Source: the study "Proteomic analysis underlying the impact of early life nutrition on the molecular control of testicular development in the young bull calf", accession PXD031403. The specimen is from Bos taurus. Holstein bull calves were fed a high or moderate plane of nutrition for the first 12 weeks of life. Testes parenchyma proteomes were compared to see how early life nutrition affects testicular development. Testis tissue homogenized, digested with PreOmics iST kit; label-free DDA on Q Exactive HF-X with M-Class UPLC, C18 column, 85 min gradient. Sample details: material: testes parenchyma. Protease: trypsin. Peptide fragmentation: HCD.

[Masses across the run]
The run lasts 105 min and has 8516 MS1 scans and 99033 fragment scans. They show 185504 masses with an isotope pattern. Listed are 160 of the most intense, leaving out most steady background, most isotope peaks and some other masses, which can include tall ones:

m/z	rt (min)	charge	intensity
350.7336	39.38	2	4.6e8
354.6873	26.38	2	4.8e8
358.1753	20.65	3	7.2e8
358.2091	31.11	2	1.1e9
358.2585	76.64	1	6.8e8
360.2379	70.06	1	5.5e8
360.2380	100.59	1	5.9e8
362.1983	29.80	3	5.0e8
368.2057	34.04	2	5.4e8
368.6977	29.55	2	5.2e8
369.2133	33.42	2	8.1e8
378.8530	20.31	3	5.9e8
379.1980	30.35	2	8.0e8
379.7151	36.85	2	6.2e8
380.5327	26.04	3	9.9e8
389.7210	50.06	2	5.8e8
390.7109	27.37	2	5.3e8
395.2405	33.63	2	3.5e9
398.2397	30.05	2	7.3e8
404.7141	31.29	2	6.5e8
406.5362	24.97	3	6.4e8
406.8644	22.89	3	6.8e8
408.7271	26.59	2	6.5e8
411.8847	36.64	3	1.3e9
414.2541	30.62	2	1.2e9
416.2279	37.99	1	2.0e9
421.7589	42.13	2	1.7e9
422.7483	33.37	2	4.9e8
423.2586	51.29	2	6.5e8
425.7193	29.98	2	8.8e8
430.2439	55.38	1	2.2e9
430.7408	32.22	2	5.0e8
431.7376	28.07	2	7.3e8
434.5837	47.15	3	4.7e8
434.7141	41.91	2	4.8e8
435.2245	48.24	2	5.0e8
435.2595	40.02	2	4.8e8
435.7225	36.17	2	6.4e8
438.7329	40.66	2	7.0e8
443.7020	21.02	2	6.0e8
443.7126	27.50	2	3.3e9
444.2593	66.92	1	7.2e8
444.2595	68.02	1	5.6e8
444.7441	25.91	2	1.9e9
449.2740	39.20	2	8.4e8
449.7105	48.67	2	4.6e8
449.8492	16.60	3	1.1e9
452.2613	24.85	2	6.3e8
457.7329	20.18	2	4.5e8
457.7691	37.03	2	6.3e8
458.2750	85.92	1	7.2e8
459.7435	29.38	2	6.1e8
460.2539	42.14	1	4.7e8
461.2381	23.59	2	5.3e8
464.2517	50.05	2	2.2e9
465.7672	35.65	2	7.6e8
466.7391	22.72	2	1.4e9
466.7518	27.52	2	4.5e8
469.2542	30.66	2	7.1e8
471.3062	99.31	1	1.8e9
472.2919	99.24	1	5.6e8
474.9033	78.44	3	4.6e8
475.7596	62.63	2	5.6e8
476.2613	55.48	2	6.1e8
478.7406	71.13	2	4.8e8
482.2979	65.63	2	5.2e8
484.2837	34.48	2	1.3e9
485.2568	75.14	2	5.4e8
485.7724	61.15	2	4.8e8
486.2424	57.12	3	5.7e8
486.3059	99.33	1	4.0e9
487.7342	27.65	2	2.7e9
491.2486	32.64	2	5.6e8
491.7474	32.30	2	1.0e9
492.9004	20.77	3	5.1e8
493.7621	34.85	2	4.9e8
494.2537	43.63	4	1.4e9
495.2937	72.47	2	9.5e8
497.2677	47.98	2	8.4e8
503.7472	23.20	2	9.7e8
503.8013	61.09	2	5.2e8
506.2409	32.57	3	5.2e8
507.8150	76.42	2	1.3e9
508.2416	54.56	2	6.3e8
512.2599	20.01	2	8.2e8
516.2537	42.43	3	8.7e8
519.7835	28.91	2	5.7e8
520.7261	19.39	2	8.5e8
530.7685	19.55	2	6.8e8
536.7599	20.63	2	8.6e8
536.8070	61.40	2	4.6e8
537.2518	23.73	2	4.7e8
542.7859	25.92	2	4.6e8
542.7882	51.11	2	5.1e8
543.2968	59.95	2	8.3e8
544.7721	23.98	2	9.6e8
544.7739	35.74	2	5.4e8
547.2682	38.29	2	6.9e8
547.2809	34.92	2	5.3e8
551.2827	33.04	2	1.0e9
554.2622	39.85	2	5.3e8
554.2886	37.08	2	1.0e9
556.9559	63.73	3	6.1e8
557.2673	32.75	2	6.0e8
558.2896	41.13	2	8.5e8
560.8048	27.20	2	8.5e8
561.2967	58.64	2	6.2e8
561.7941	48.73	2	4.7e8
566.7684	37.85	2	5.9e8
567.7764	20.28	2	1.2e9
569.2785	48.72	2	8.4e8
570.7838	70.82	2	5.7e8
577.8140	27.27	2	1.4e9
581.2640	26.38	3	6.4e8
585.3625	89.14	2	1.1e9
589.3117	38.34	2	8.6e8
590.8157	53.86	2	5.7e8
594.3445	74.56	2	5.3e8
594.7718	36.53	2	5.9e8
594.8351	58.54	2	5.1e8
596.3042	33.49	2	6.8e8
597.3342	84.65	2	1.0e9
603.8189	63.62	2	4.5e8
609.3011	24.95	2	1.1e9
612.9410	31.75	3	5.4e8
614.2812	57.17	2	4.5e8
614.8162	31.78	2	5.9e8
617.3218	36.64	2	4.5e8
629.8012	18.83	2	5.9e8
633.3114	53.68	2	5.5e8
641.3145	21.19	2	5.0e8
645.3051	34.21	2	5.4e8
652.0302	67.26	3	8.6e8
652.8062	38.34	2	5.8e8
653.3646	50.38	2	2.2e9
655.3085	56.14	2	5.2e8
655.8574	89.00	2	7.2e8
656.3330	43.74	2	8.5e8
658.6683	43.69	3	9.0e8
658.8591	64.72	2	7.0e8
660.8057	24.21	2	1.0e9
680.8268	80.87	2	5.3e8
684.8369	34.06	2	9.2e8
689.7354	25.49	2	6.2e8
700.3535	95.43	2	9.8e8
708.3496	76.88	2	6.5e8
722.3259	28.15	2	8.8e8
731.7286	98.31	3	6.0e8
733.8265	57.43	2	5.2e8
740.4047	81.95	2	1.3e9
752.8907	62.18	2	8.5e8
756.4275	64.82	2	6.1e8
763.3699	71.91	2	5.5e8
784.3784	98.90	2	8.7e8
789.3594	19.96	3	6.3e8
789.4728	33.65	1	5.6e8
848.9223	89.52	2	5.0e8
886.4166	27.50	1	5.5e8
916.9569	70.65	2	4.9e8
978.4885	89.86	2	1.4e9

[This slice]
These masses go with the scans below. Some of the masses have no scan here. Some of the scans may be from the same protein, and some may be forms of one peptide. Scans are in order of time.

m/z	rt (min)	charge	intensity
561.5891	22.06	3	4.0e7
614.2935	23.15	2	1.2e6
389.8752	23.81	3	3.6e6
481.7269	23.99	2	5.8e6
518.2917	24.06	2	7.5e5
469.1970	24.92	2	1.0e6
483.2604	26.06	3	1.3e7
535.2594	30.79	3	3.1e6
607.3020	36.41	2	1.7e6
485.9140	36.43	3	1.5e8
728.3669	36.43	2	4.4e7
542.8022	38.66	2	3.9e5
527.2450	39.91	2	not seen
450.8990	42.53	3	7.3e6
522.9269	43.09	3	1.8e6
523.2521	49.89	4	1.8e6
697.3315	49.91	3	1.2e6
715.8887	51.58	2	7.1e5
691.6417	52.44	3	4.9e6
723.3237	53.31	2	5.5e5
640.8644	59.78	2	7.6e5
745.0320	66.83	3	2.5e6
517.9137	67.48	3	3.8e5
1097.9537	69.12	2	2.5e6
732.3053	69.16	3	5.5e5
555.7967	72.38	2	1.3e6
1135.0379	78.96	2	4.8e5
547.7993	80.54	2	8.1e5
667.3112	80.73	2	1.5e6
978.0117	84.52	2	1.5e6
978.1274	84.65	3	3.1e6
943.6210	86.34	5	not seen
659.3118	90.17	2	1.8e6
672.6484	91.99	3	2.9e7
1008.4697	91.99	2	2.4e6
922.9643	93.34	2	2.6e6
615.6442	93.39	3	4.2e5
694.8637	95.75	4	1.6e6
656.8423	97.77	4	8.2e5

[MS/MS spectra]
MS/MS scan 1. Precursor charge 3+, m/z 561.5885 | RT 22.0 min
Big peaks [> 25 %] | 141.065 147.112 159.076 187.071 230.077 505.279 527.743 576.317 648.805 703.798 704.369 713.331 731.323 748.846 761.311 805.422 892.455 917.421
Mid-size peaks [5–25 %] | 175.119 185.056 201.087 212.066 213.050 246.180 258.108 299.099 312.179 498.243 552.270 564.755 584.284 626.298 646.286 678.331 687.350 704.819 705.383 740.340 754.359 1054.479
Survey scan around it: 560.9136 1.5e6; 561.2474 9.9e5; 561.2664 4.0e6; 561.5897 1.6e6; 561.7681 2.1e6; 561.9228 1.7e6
Best match: none found

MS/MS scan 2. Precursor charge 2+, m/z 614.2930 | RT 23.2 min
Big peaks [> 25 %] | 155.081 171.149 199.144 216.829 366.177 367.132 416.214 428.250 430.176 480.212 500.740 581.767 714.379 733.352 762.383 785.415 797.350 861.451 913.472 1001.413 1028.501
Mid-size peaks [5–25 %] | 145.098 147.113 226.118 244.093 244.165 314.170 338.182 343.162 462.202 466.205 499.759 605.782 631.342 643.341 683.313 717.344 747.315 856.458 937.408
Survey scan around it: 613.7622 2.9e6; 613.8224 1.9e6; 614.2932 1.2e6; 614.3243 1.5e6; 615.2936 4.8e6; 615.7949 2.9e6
Best match: DNHVMAAGGVEK
Confidence: fairly high
From: a variant or close relative of Nicotinate-nucleotide pyrophosphorylase [carboxylating] (QPRT, Q3T063)
Fragment annotation:
147.11 y1
367.13 b3
466.21 b4
499.76 y10 2+
605.78 precursor-NH3 2+
631.34 y7
762.38 y8
861.45 y9

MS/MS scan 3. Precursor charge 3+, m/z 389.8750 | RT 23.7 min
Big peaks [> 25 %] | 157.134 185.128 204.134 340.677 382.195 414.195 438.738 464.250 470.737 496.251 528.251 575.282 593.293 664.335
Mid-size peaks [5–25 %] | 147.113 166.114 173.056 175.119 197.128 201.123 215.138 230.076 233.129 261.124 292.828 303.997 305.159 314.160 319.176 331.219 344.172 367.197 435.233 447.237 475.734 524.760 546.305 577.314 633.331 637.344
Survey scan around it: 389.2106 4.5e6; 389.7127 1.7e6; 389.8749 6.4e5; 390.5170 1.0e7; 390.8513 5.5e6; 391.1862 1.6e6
Best match: HREELDQLK
Confidence: low
From: ubiquitinyl hydrolase 1 (OTUD6B, A0AAA9TEN1), if the peptide is right
Fragment annotation:
147.11 y1

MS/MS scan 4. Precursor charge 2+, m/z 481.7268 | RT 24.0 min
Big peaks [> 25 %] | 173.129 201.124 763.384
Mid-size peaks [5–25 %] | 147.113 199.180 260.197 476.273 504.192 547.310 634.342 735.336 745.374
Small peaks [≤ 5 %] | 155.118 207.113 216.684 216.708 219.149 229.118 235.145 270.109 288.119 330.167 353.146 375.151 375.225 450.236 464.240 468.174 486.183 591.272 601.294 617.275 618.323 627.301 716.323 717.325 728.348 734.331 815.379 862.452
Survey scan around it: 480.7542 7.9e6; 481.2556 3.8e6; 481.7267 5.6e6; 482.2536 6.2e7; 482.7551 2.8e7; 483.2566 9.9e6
Best match: FSTYTSEK
Confidence: fairly high
From: Zinc finger CCCH domain-containing protein 15 (ZC3H15, Q1RMM1)
Fragment annotation:
147.11 y1
207.11 a2
464.24 y4
627.30 y5
728.35 y6
815.38 y7
Another precursor seems to contribute: TVESATDIK (2+), giving b2 201.12, y2 260.20, b3 330.17, y3 375.23, y4 476.27, y5 547.31, y6 634.34, y7 763.38, y8 862.45

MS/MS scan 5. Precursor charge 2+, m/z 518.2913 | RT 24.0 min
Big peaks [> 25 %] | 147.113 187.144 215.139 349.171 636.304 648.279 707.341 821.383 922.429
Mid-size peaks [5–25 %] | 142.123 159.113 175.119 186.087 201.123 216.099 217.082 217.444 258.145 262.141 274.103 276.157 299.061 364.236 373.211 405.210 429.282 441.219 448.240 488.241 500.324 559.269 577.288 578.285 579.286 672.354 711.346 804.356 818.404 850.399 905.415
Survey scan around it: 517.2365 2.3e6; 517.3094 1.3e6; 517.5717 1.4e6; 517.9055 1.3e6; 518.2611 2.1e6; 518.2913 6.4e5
Best match: LLHLGHM(ox)AK
Confidence: fairly high
From: ATP-dependent RNA helicase (DDX31, A0AAA9RRF7)
Fragment annotation:
147.11 y1
201.12 y2-NH3
364.24 b3
373.21 y7-CH4SO 2+
405.21 y7 2+
559.27 y5
672.35 y6

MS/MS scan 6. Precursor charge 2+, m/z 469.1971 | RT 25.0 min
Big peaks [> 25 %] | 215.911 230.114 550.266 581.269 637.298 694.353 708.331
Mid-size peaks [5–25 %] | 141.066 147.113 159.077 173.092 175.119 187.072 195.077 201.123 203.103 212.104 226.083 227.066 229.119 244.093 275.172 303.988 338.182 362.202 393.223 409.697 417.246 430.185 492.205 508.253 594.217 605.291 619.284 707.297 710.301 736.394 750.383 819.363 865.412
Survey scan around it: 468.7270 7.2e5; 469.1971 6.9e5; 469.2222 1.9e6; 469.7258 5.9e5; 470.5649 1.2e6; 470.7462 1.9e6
Best match: no reliable match

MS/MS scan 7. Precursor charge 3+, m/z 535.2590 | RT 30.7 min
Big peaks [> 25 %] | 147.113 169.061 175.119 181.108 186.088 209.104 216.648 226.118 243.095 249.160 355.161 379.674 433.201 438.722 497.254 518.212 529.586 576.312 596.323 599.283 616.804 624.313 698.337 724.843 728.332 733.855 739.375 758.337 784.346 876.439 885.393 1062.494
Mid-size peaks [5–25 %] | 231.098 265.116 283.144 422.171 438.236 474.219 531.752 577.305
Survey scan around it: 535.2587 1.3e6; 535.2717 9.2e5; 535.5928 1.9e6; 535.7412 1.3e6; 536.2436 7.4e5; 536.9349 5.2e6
Best match: HAYGLGEHYNSVTR
Confidence: high
From: ubiquitinyl hydrolase 1 (OTUD6B, A0AAA9TEN1)
Fragment annotation:
175.12 y1
181.11 a2
209.10 b2
433.20 b8 2+
438.72 y7 2+
529.59 precursor-NH3 3+
531.75 y9 2+
576.31 y5
616.80 y11 2+
698.34 y12 2+
724.84 y13-H2O 2+
728.33 b7
733.86 y13 2+
739.38 y6
876.44 y7
1062.49 y9

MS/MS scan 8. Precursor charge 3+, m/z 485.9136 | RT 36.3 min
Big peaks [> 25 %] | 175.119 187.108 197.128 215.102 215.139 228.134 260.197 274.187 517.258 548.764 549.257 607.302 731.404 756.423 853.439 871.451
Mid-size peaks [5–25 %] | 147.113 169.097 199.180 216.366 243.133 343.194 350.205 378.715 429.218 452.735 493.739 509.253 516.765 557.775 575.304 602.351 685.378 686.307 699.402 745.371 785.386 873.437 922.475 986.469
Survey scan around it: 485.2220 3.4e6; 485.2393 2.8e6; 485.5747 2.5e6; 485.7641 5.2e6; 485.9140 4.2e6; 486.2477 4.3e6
Best match: EIVQEGDHM(ox)IIR
Confidence: high
From: Retinol-binding protein 1 (RBP1, P02694)
Fragment annotation:
175.12 y1
215.14 a2
243.13 b2
343.19 y5 2+
429.22 y7 2+
493.74 y8 2+
548.76 y9-H2O 2+
549.26 y9-NH3 2+
575.30 y10-CH4SO 2+
607.30 y10 2+
685.38 y5
922.48 y8-CH4SO
986.47 y8

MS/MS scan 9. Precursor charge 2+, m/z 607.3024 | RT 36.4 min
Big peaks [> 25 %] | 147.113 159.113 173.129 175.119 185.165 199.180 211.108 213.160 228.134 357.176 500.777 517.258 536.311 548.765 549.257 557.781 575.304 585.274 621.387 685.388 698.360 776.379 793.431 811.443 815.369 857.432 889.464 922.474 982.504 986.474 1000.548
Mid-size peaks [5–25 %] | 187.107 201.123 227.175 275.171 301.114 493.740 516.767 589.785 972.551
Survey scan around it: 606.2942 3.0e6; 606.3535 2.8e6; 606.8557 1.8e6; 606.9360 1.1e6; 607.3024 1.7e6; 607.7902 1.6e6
Compared with scan 8, the neutral mass is about 242.13 Da lighter. The two peak together, so the shorter may have broken off the longer in the ion source. Recurring here: scan 8's y1, y5, y8 and y8 2+.
Best match: VQEGDHM(ox)IIR
Confidence: medium
From: Retinol-binding protein 1 (RBP1, P02694), if the peptide is right
Fragment annotation:
175.12 y1
211.11 b2-NH3
228.13 b2
357.18 b3
493.74 y8 2+
548.77 y9-H2O 2+
549.26 y9-NH3 2+
575.30 precursor-CH4SO 2+
621.39 y5-CH4SO
685.39 y5
793.43 y7-CH4SO
857.43 y7
922.47 y8-CH4SO
986.47 y8

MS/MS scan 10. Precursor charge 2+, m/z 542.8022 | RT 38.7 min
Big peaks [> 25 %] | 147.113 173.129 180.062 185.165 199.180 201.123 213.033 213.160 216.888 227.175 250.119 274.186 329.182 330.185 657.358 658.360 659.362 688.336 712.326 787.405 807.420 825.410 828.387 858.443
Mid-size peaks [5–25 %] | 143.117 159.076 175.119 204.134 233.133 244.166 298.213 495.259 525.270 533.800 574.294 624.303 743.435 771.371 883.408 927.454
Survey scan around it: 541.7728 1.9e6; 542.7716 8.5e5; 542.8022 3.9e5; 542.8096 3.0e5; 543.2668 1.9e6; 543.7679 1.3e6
Best match: QASLEAGIAPK
Confidence: low
From: Valine--tRNA ligase, mitochondrial (VARS2, F1N6L1), if the peptide is right
Fragment annotation:
147.11 y1
244.17 y2
533.80 precursor-H2O 2+
Another precursor seems to contribute: SAVGFEYQGK (2+), giving b2 159.08, y2 204.13, y4 495.26, y5 624.30, y6 771.37, y7 828.39, y8 927.45

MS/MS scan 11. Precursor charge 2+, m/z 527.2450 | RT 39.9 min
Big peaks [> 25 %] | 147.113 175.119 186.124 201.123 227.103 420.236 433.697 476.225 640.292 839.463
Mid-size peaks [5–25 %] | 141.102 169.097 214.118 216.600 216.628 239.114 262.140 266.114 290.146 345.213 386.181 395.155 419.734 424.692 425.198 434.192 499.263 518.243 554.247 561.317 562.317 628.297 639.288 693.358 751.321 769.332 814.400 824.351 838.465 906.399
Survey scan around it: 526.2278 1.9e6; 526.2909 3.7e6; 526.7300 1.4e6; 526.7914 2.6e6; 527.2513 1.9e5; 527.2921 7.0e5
Best match: (pyro)-QQFIEYDK
Confidence: fairly high
From: Reticulocalbin-2 (RCN2, Q0VCQ9)
Fragment annotation:
147.11 y1
262.14 y2
518.24 precursor-H2O 2+
554.25 y4
814.40 y6

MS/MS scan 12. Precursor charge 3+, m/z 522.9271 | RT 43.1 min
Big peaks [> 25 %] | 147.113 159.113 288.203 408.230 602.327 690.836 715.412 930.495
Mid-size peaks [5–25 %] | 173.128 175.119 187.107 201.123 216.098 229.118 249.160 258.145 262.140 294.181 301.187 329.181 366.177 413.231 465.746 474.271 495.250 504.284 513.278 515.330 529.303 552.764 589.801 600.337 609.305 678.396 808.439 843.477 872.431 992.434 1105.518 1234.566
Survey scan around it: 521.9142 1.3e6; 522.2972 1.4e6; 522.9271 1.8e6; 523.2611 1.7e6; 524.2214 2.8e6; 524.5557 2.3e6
Best match: SVYIDARDEELEK
Confidence: fairly high
From: Zinc finger CCCH domain-containing protein 15 (ZC3H15, Q1RMM1)
Fragment annotation:
147.11 y1
159.11 a2
187.11 b2
258.15 y2-H2O
495.25 y8 2+
552.76 y9 2+
609.31 y10 2+
690.84 y11 2+
Another precursor seems to contribute: ISQLQADLR (2+), giving y1 175.12, b2 201.12, y2 288.20, b3 329.18, y4 474.27, y5 602.33, y6 715.41, y8 930.50

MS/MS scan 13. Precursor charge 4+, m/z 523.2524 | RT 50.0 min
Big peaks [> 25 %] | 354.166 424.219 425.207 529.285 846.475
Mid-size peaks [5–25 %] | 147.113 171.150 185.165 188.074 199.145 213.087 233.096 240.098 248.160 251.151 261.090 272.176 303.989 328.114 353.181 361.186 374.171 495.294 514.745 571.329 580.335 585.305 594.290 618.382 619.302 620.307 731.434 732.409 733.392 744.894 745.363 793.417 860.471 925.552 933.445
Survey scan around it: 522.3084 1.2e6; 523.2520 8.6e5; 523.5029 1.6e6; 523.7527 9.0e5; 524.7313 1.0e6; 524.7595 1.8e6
Best match: MEEDPDDVPHGHITSLAVK
Confidence: fairly high
From: N-alpha-acetyltransferase 10 (NAA10, Q2KI14)
Fragment annotation:
147.11 y1
233.10 a2
261.09 b2
328.11 internal DPD
529.29 y15 3+
571.33 y11-H2O 2+
580.34 y11 2+
618.38 y6
744.89 y14 2+
793.42 y15 2+
925.55 y9

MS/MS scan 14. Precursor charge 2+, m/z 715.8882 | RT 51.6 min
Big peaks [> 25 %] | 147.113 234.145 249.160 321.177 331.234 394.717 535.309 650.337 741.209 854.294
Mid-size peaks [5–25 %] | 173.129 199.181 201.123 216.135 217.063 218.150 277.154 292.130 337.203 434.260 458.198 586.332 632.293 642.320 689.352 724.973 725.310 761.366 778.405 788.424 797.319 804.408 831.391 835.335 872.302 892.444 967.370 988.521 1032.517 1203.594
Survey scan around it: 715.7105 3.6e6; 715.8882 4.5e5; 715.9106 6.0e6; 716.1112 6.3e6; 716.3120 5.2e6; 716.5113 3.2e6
Best match: ILGSAGEIAVSQER via the M+1 peak
Confidence: low
From: NFX1-type zinc finger-containing protein 1 (ZNFX1, E1BN24), if the peptide is right
Fragment annotation:
199.18 a2
650.34 y13-NH3 2+
689.35 y6
988.52 y9
1203.59 y12

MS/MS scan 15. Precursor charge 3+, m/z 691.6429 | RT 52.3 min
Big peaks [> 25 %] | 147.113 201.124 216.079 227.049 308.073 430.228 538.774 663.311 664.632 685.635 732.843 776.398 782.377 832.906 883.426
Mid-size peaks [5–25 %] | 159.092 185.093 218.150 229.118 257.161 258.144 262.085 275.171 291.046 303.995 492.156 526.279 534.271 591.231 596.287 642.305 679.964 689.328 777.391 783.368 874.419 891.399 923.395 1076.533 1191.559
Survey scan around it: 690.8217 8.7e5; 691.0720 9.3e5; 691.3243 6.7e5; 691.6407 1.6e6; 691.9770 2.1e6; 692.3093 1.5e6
Best match: C(cam)M(ox)TTVSWDGDKLEC(cam)VQK
Confidence: high
From: Retinol-binding protein 1 (RBP1, P02694)
Fragment annotation:
147.11 y1
159.09 imm(W)
201.12 internal TV
257.16 y2-H2O
258.14 y2-NH3
275.17 y2
308.07 b2
492.16 b4-H2O
534.27 y4
538.77 y9 2+
591.23 b5-H2O
596.29 y10 2+
663.31 y5
685.64 precursor-H2O 3+
689.33 y11 2+
732.84 y12 2+
776.40 y6
782.38 y13 2+
832.91 y14 2+
874.42 y15-H2O 2+
883.43 y15 2+
1076.53 y9
1191.56 y10

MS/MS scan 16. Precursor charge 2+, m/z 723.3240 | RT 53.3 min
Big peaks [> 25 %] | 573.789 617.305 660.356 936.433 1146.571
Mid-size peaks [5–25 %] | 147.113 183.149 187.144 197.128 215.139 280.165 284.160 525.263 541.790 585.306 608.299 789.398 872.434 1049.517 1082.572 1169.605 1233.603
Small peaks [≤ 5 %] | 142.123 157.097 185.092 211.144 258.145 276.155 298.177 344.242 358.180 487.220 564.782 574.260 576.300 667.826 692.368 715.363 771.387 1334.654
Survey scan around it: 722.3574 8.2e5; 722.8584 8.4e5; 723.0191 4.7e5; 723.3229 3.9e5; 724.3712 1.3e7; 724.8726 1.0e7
Best match: SSYC(cam)TVIENMNK
Confidence: low
From: Retinoic acid induced 14 (RAI14, F1N0H4), if the peptide is right
Fragment annotation:
147.11 y1

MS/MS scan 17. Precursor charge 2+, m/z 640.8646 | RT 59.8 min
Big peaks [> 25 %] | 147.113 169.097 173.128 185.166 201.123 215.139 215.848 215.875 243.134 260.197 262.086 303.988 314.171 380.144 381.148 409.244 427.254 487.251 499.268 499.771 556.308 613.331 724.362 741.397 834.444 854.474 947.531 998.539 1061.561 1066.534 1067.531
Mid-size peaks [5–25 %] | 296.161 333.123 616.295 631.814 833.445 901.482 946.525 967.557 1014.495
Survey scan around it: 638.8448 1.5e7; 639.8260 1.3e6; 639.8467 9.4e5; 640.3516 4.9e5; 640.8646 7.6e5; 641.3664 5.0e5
Best match: ELAIIQGPPGTGK
Confidence: high
From: NFX1-type zinc finger-containing protein 1 (ZNFX1, E1BN24)
Fragment annotation:
147.11 y1
215.14 a2
243.13 b2
296.16 b3-H2O
314.17 b3
409.24 b4-H2O
427.25 b4
556.31 y6
613.33 y7
724.36 y8-NH3
741.40 y8
854.47 y9
967.56 y10

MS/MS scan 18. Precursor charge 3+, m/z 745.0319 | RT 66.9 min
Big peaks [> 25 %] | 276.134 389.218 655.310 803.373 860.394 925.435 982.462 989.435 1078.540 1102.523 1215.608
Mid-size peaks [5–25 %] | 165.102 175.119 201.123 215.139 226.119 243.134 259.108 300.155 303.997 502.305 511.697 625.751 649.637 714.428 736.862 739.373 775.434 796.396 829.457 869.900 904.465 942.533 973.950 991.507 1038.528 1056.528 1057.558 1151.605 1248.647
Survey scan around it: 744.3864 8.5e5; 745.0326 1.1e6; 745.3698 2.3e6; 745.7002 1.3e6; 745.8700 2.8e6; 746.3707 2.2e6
Best match: VGIPQENADHDDLDANQLLR
Confidence: fairly high
From: DAB adaptor protein 2 (DAB2, F1N371)
Fragment annotation:
175.12 y1
655.31 y17 3+
714.43 y6
829.46 y7
869.90 y15 2+
925.44 y16-NH3 2+
942.53 y8
973.95 y17-NH3 2+
982.46 y17 2+
1057.56 y9
Another precursor seems to contribute: FQLLEGPPETM(ox)GR (2+), giving b2 276.13, b3 389.22, b4 502.31, y7 803.37, y8 860.39, y9 989.44, y10 1102.52, y11 1215.61

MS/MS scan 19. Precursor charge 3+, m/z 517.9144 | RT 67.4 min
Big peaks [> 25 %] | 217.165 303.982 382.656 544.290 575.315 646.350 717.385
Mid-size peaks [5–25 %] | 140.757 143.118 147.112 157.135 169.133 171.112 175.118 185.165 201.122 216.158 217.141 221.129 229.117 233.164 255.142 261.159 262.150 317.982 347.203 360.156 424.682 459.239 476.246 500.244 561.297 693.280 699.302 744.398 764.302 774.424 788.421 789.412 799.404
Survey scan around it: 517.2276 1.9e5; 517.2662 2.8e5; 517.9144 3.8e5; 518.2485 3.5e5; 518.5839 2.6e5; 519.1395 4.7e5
Best match: C(cam)SGVASMAAAAVETAR
Confidence: high
From: Nicotinate-nucleotide pyrophosphorylase [carboxylating] (QPRT, Q3T063)
Fragment annotation:
175.12 y1
347.20 y3
476.25 y4
575.32 y5
646.35 y6
693.28 b7
717.39 y7
764.30 b8
788.42 y8

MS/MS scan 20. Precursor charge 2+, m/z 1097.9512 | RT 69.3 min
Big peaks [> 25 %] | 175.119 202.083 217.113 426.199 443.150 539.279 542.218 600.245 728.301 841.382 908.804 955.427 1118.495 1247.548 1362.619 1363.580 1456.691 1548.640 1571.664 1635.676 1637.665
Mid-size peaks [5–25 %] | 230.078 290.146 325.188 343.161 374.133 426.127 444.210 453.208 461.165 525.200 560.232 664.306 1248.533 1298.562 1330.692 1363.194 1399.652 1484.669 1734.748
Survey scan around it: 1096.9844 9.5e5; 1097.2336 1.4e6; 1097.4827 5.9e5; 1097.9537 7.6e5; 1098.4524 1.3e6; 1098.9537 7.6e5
Best match: NSDGSVSWDEYNIQM(ox)YDR
Confidence: high
From: Reticulocalbin-2 (RCN2, Q0VCQ9)
Fragment annotation:
175.12 y1
202.08 b2
290.15 y2
374.13 b4
443.15 b5-H2O
453.21 y3
461.17 b5
542.22 b6-H2O
560.23 b6
600.25 y4
664.31 y5-CH4SO
728.30 y5
841.38 y6
955.43 y7
1118.50 y8
1247.55 y9
1298.56 y10-CH4SO
1548.64 y11
1635.68 y12
1734.75 y13

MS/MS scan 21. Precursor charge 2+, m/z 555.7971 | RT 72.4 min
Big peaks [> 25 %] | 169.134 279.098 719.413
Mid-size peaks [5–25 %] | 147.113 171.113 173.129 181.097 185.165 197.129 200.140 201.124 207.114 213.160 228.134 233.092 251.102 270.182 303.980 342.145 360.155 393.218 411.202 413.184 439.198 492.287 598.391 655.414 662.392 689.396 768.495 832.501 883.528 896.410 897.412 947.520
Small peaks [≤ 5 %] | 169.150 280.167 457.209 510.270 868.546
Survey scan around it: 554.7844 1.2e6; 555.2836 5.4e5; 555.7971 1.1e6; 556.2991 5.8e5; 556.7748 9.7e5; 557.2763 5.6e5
Best match: YDLGGLVM(ox)VK
Confidence: high
From: Nicotinate-nucleotide pyrophosphorylase [carboxylating] (QPRT, Q3T063)
Fragment annotation:
147.11 y1
228.13 internal LGG
251.10 a2
270.18 internal GLV
279.10 b2
393.22 y3
492.29 y4
598.39 y6-CH4SO
655.41 y7-CH4SO
662.39 y6
719.41 y7
768.50 y8-CH4SO
832.50 y8
883.53 y9-CH4SO
947.52 y9

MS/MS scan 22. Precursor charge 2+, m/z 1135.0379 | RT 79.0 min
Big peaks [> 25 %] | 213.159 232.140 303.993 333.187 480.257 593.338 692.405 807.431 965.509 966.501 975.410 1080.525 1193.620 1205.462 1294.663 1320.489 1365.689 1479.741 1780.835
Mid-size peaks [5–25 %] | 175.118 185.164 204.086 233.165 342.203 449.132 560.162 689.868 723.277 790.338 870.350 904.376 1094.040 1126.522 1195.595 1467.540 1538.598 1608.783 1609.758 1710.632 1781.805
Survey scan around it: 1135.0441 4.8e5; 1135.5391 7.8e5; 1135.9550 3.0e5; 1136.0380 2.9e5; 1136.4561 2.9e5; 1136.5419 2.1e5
Best match: IVEM(ox)GDENATLDGTDVLFTGR
Confidence: high
From: Putative hydrolase DDAH2 (DDAH2, Q3SX44)
Fragment annotation:
175.12 y1
185.16 a2
213.16 b2
232.14 y2
333.19 y3
342.20 b3
449.13 internal EM(ox)GD
480.26 y4
593.34 y5
692.41 y6
790.34 b7
807.43 y7
904.38 b8
965.51 y9
975.41 b9
1080.53 y10
1126.52 precursor-NH3 2+
1193.62 y11
1294.66 y12
1365.69 y13
1479.74 y14
1608.78 y15
1780.84 y17

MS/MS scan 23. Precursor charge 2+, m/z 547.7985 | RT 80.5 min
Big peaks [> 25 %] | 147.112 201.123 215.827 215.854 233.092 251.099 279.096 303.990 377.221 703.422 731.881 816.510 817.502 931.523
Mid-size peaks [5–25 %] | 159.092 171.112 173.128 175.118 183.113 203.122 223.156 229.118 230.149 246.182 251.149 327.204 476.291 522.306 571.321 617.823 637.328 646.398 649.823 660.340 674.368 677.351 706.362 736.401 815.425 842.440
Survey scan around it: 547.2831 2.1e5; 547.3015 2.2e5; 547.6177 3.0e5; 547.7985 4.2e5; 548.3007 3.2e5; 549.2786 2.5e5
Relative to scan 21, this peptide measures about 16.00 Da lighter. Recurring here: that scan's b2 and y1. Shifted by that mass: scan 21's y3 to 377.22, y4 to 476.29, y6 to 646.40, y7 to 703.42, y8 to 816.51.
Best match: YDLGGLVMVK
Confidence: high
From: Nicotinate-nucleotide pyrophosphorylase [carboxylating] (QPRT, Q3T063)
Fragment annotation:
147.11 y1
171.11 internal LG
201.12 internal DL-CO
229.12 internal DL
246.18 y2
251.10 a2
279.10 b2
327.20 internal GGLV
377.22 y3
476.29 y4
646.40 y6
703.42 y7
816.51 y8
931.52 y9

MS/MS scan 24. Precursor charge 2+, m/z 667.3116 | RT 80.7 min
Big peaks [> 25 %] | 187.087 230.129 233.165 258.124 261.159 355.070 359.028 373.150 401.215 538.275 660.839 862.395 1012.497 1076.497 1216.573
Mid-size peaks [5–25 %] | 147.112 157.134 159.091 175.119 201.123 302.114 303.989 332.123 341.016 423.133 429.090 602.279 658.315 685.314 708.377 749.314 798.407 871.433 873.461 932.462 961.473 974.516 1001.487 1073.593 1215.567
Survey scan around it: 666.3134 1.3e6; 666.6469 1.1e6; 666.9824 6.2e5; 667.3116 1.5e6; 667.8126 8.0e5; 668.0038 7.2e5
Best match: AWDVLM(ox)EYYK
Confidence: high
From: Bifunctional 3'-phosphoadenosine 5'-phosphosulfate synthase 1 (PAPSS1, A0A3Q1MH62)
Fragment annotation:
147.11 y1
159.09 imm(W)
230.13 a2
258.12 b2
373.15 b3
602.28 y4
658.32 precursor-H2O 2+
685.31 y5-CH4SO
749.31 y5
798.41 y6-CH4SO
862.40 y6
961.47 y7
1012.50 y8-CH4SO
1076.50 y8

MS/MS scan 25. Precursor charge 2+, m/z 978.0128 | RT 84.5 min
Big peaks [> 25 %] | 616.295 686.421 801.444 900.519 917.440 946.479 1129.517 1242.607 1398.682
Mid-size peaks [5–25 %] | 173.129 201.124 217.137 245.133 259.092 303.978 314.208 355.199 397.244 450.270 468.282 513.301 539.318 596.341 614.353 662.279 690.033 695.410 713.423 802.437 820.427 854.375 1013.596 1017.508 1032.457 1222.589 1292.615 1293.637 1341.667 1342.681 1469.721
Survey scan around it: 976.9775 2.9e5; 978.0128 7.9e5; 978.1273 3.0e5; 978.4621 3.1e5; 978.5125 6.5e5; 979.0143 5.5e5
Best match: TVLTAAGVLPDGPFPQDEK
Confidence: high
From: Coiled-coil domain containing 134 (CCDC134, E1BFW1)
Fragment annotation:
173.13 a2
201.12 b2
314.21 b3
397.24 b4-H2O
468.28 b5-H2O
539.32 b6-H2O
596.34 b7-H2O
614.35 b7
616.30 y5
695.41 b8-H2O
713.42 b8
917.44 y8
1032.46 y9
1129.52 y10
1242.61 y11
1341.67 y12
1342.68 y12 13C
1398.68 y13
1469.72 y14
Another precursor seems to contribute: MLTGSGDPKEEEEEEEELVDPLTTVR (3+), giving b2 245.13, b7 662.28, y6 686.42, y7 801.44, y8 900.52, y9 1013.60

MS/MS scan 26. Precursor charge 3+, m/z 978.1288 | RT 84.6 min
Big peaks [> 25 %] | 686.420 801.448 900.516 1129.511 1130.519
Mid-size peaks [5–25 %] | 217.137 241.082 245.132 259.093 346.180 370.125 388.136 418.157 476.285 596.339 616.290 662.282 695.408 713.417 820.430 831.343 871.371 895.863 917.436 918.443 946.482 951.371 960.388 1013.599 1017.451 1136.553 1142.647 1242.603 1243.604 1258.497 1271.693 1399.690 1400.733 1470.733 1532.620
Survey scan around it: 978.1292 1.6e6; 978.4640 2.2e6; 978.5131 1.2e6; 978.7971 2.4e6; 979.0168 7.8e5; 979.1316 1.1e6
Best match: MLTGSGDPKEEEEEEEELVDPLTTVR
Confidence: fairly high
From: Cytochrome b-c1 complex subunit 6, mitochondrial (UQCRH, P00126)
Fragment annotation:
217.14 a2
241.08 internal EE-H2O
245.13 b2
259.09 internal EE
346.18 b3
370.13 internal EEE-H2O
388.14 internal EEE
476.29 y4
662.28 b7
686.42 y6
801.45 y7
831.34 b15 2+
895.86 b16 2+
900.52 y8
960.39 b17 2+
1013.60 y9
1142.65 y10
1271.69 y11
1400.73 y12
Another precursor seems to contribute: TVLTAAGVLPDGPFPQDEK (2+), giving y5 616.29, b8 713.42, y8 917.44, y10 1129.51, y11 1242.60

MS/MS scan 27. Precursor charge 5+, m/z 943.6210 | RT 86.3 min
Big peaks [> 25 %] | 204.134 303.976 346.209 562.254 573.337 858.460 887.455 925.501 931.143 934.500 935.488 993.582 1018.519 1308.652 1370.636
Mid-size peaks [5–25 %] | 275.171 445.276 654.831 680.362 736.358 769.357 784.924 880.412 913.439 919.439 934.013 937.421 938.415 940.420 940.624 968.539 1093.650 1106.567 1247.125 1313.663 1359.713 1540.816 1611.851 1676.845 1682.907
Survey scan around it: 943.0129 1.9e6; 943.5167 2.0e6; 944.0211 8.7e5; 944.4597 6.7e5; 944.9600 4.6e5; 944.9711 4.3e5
Best match: no reliable match

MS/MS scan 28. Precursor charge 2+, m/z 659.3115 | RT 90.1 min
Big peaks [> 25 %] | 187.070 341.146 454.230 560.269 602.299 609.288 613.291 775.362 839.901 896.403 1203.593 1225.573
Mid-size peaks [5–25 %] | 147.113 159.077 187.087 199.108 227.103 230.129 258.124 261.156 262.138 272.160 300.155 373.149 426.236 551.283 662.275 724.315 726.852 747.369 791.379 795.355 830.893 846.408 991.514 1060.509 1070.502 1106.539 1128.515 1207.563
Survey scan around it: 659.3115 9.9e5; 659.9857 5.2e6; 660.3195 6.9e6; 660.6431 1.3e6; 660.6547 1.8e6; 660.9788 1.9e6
Compared with scan 24, this peptide measures about 16.00 Da lighter. The peaks in common include scan 24's b2, b3 and y1. Moved by the same mass: scan 24's y6 to 846.41, y8 to 1060.51.
Best match: AWDVLMEYYK
Confidence: fairly high
From: Bifunctional 3'-phosphoadenosine 5'-phosphosulfate synthase 1 (PAPSS1, A0A3Q1MH62)
Fragment annotation:
147.11 y1
230.13 a2
258.12 b2
373.15 b3
846.41 y6
1060.51 y8

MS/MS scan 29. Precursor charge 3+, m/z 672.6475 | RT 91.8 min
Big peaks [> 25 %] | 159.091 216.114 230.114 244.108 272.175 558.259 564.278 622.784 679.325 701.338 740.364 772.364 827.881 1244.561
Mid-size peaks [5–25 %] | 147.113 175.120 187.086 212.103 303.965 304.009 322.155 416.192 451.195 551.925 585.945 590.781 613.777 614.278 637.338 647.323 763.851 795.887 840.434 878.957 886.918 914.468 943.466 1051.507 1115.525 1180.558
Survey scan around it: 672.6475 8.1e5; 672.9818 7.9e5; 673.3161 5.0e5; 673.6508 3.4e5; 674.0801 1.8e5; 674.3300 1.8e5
Best match: GWTQWIEGDELHLEM(ox)R
Confidence: high
From: Retinol-binding protein 1 (RBP1, P02694)
Fragment annotation:
159.09 imm(W)
175.12 y1
212.10 internal TQ-H2O
216.11 a2
230.11 internal TQ
244.11 b2
322.16 y2
416.19 internal WTQ
451.20 y3
558.26 y9 2+
564.28 y4
590.78 y10-CH4SO 2+
613.78 y10-H2O 2+
614.28 y10-NH3 2+
622.78 y10 2+
637.34 y5-CH4SO
647.32 y11-CH4SO 2+
679.33 y11 2+
701.34 y5
763.85 y12-NH3 2+
772.36 b6
827.88 y13-NH3 2+
886.92 y14 2+
943.47 y7
1115.53 y9
1180.56 y10-CH4SO
1244.56 y10

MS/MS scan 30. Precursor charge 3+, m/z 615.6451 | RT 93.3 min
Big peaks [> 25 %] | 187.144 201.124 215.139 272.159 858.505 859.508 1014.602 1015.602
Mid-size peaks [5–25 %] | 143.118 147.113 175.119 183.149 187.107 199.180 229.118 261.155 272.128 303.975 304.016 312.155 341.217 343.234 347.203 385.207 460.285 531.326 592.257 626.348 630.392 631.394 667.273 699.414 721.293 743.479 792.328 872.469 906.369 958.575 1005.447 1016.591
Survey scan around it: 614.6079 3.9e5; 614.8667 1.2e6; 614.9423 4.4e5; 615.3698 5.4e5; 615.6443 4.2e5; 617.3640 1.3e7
Best match: DLTVILNAVNAEC(cam)QER
Confidence: fairly high
From: ATP-dependent RNA helicase (DDX31, A0AAA9RRF7)
Fragment annotation:
175.12 y1
201.12 a2
229.12 b2
312.16 b3-H2O
592.26 y4
721.29 y5
792.33 y6
906.37 y7
1005.45 y8

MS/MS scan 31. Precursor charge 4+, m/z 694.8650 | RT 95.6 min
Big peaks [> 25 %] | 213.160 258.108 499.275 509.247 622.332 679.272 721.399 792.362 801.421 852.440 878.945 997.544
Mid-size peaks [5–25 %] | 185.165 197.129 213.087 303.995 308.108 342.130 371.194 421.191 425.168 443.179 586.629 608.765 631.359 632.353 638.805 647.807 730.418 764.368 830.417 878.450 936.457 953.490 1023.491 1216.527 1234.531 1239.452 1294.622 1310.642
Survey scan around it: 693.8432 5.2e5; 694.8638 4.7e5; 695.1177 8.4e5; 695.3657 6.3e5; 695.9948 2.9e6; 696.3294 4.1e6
Best match: GAEIVADTFRDFAVSTVPVTSTSHLR
Confidence: low
From: Putative hydrolase DDAH2 (DDAH2, Q3SX44), if the peptide is right
Fragment annotation:
258.11 b3
371.19 b4
499.28 y9 2+
801.42 y7
830.42 b24 3+
997.54 y9

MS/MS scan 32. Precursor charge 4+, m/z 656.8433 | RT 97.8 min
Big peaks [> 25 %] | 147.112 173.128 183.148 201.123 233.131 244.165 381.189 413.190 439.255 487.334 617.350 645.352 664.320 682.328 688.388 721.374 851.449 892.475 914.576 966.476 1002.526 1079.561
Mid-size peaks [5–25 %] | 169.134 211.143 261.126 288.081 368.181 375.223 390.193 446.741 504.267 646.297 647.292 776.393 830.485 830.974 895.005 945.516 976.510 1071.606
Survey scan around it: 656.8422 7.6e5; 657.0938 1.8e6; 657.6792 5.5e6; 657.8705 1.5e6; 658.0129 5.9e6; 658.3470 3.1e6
Best match: M(ox)LANENFEEYLRALDVNVALRK
Confidence: low
From: Retinol-binding protein 1 (RBP1, P02694), if the peptide is right
Fragment annotation:
147.11 y1
233.13 a2
261.13 b2
487.33 y4
830.49 y14 2+
895.01 y15 2+
Another precursor seems to contribute: QHFPATPLLDYALEVEK (3+), giving y3 375.22, b3 413.19, y4 504.27, y5 617.35, b6 682.33, y6 688.39, y7 851.45, y8 966.48, y9 1079.56

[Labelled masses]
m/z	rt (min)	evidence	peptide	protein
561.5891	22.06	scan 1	not assigned	-
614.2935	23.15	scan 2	DNHVMAAGGVEK	a variant or close relative of QPRT
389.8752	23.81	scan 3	HREELDQLK (uncertain)	OTUD6B, if the peptide is right
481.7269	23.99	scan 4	FSTYTSEK	ZC3H15
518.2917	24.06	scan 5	LLHLGHM(ox)AK	DDX31
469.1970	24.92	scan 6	not assigned	-
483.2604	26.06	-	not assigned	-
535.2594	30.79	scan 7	HAYGLGEHYNSVTR	OTUD6B
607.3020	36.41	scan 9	VQEGDHM(ox)IIR (uncertain)	RBP1, if the peptide is right
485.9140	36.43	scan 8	EIVQEGDHM(ox)IIR	RBP1
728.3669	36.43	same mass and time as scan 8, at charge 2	EIVQEGDHM(ox)IIR	RBP1
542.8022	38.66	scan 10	QASLEAGIAPK (uncertain)	VARS2, if the peptide is right
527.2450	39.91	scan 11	(pyro)-QQFIEYDK	RCN2
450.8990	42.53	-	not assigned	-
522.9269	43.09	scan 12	SVYIDARDEELEK	ZC3H15
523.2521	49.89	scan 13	MEEDPDDVPHGHITSLAVK	NAA10
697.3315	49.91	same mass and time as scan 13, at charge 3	MEEDPDDVPHGHITSLAVK	NAA10
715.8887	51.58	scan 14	ILGSAGEIAVSQER via the M+1 peak (uncertain)	ZNFX1, if the peptide is right
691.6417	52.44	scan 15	C(cam)M(ox)TTVSWDGDKLEC(cam)VQK	RBP1
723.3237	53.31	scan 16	SSYC(cam)TVIENMNK (uncertain)	RAI14, if the peptide is right
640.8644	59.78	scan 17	ELAIIQGPPGTGK	ZNFX1
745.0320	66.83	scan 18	VGIPQENADHDDLDANQLLR	DAB2
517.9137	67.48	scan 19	C(cam)SGVASMAAAAVETAR	QPRT
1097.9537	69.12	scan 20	NSDGSVSWDEYNIQM(ox)YDR	RCN2
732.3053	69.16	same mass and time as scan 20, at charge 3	NSDGSVSWDEYNIQM(ox)YDR	RCN2
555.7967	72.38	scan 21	YDLGGLVM(ox)VK	QPRT
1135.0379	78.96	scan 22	IVEM(ox)GDENATLDGTDVLFTGR	DDAH2
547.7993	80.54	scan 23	YDLGGLVMVK	QPRT
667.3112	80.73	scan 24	AWDVLM(ox)EYYK	PAPSS1
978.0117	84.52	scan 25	TVLTAAGVLPDGPFPQDEK	CCDC134
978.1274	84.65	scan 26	MLTGSGDPKEEEEEEEELVDPLTTVR	UQCRH
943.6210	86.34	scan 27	not assigned	-
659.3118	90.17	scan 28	AWDVLMEYYK	PAPSS1
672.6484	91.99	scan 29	GWTQWIEGDELHLEM(ox)R	RBP1
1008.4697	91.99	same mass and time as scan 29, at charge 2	GWTQWIEGDELHLEM(ox)R	RBP1
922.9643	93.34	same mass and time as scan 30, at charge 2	DLTVILNAVNAEC(cam)QER	DDX31
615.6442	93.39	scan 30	DLTVILNAVNAEC(cam)QER	DDX31
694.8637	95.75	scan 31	GAEIVADTFRDFAVSTVPVTSTSHLR (uncertain)	DDAH2, if the peptide is right
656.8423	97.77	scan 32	M(ox)LANENFEEYLRALDVNVALRK (uncertain)	RBP1, if the peptide is right

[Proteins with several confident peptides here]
- Scans 2, 19, 21 and 23: 3 peptides of Nicotinate-nucleotide pyrophosphorylase [carboxylating] (QPRT, Q3T063) or of its close relatives.
- Scans 4 and 12: 2 peptides of Zinc finger CCCH domain-containing protein 15 (ZC3H15, Q1RMM1). These scans cover residues 135-147 and 355-362 of its 426 residues.
- Scans 5 and 30: 2 peptides of ATP-dependent RNA helicase (DDX31, A0AAA9RRF7). These scans cover residues 303-318 and 639-647 of its 736 residues.
- Scans 8, 15 and 29: 3 peptides of Retinol-binding protein 1 (RBP1, P02694). These scans cover residues 42-53, 83-99 and 106-121 of its 135 residues. Scans 9 and 32 may belong here too.
- Scans 11 and 20: 2 peptides of Reticulocalbin-2 (RCN2, Q0VCQ9). These scans cover residues 104-129 of its 317 residues.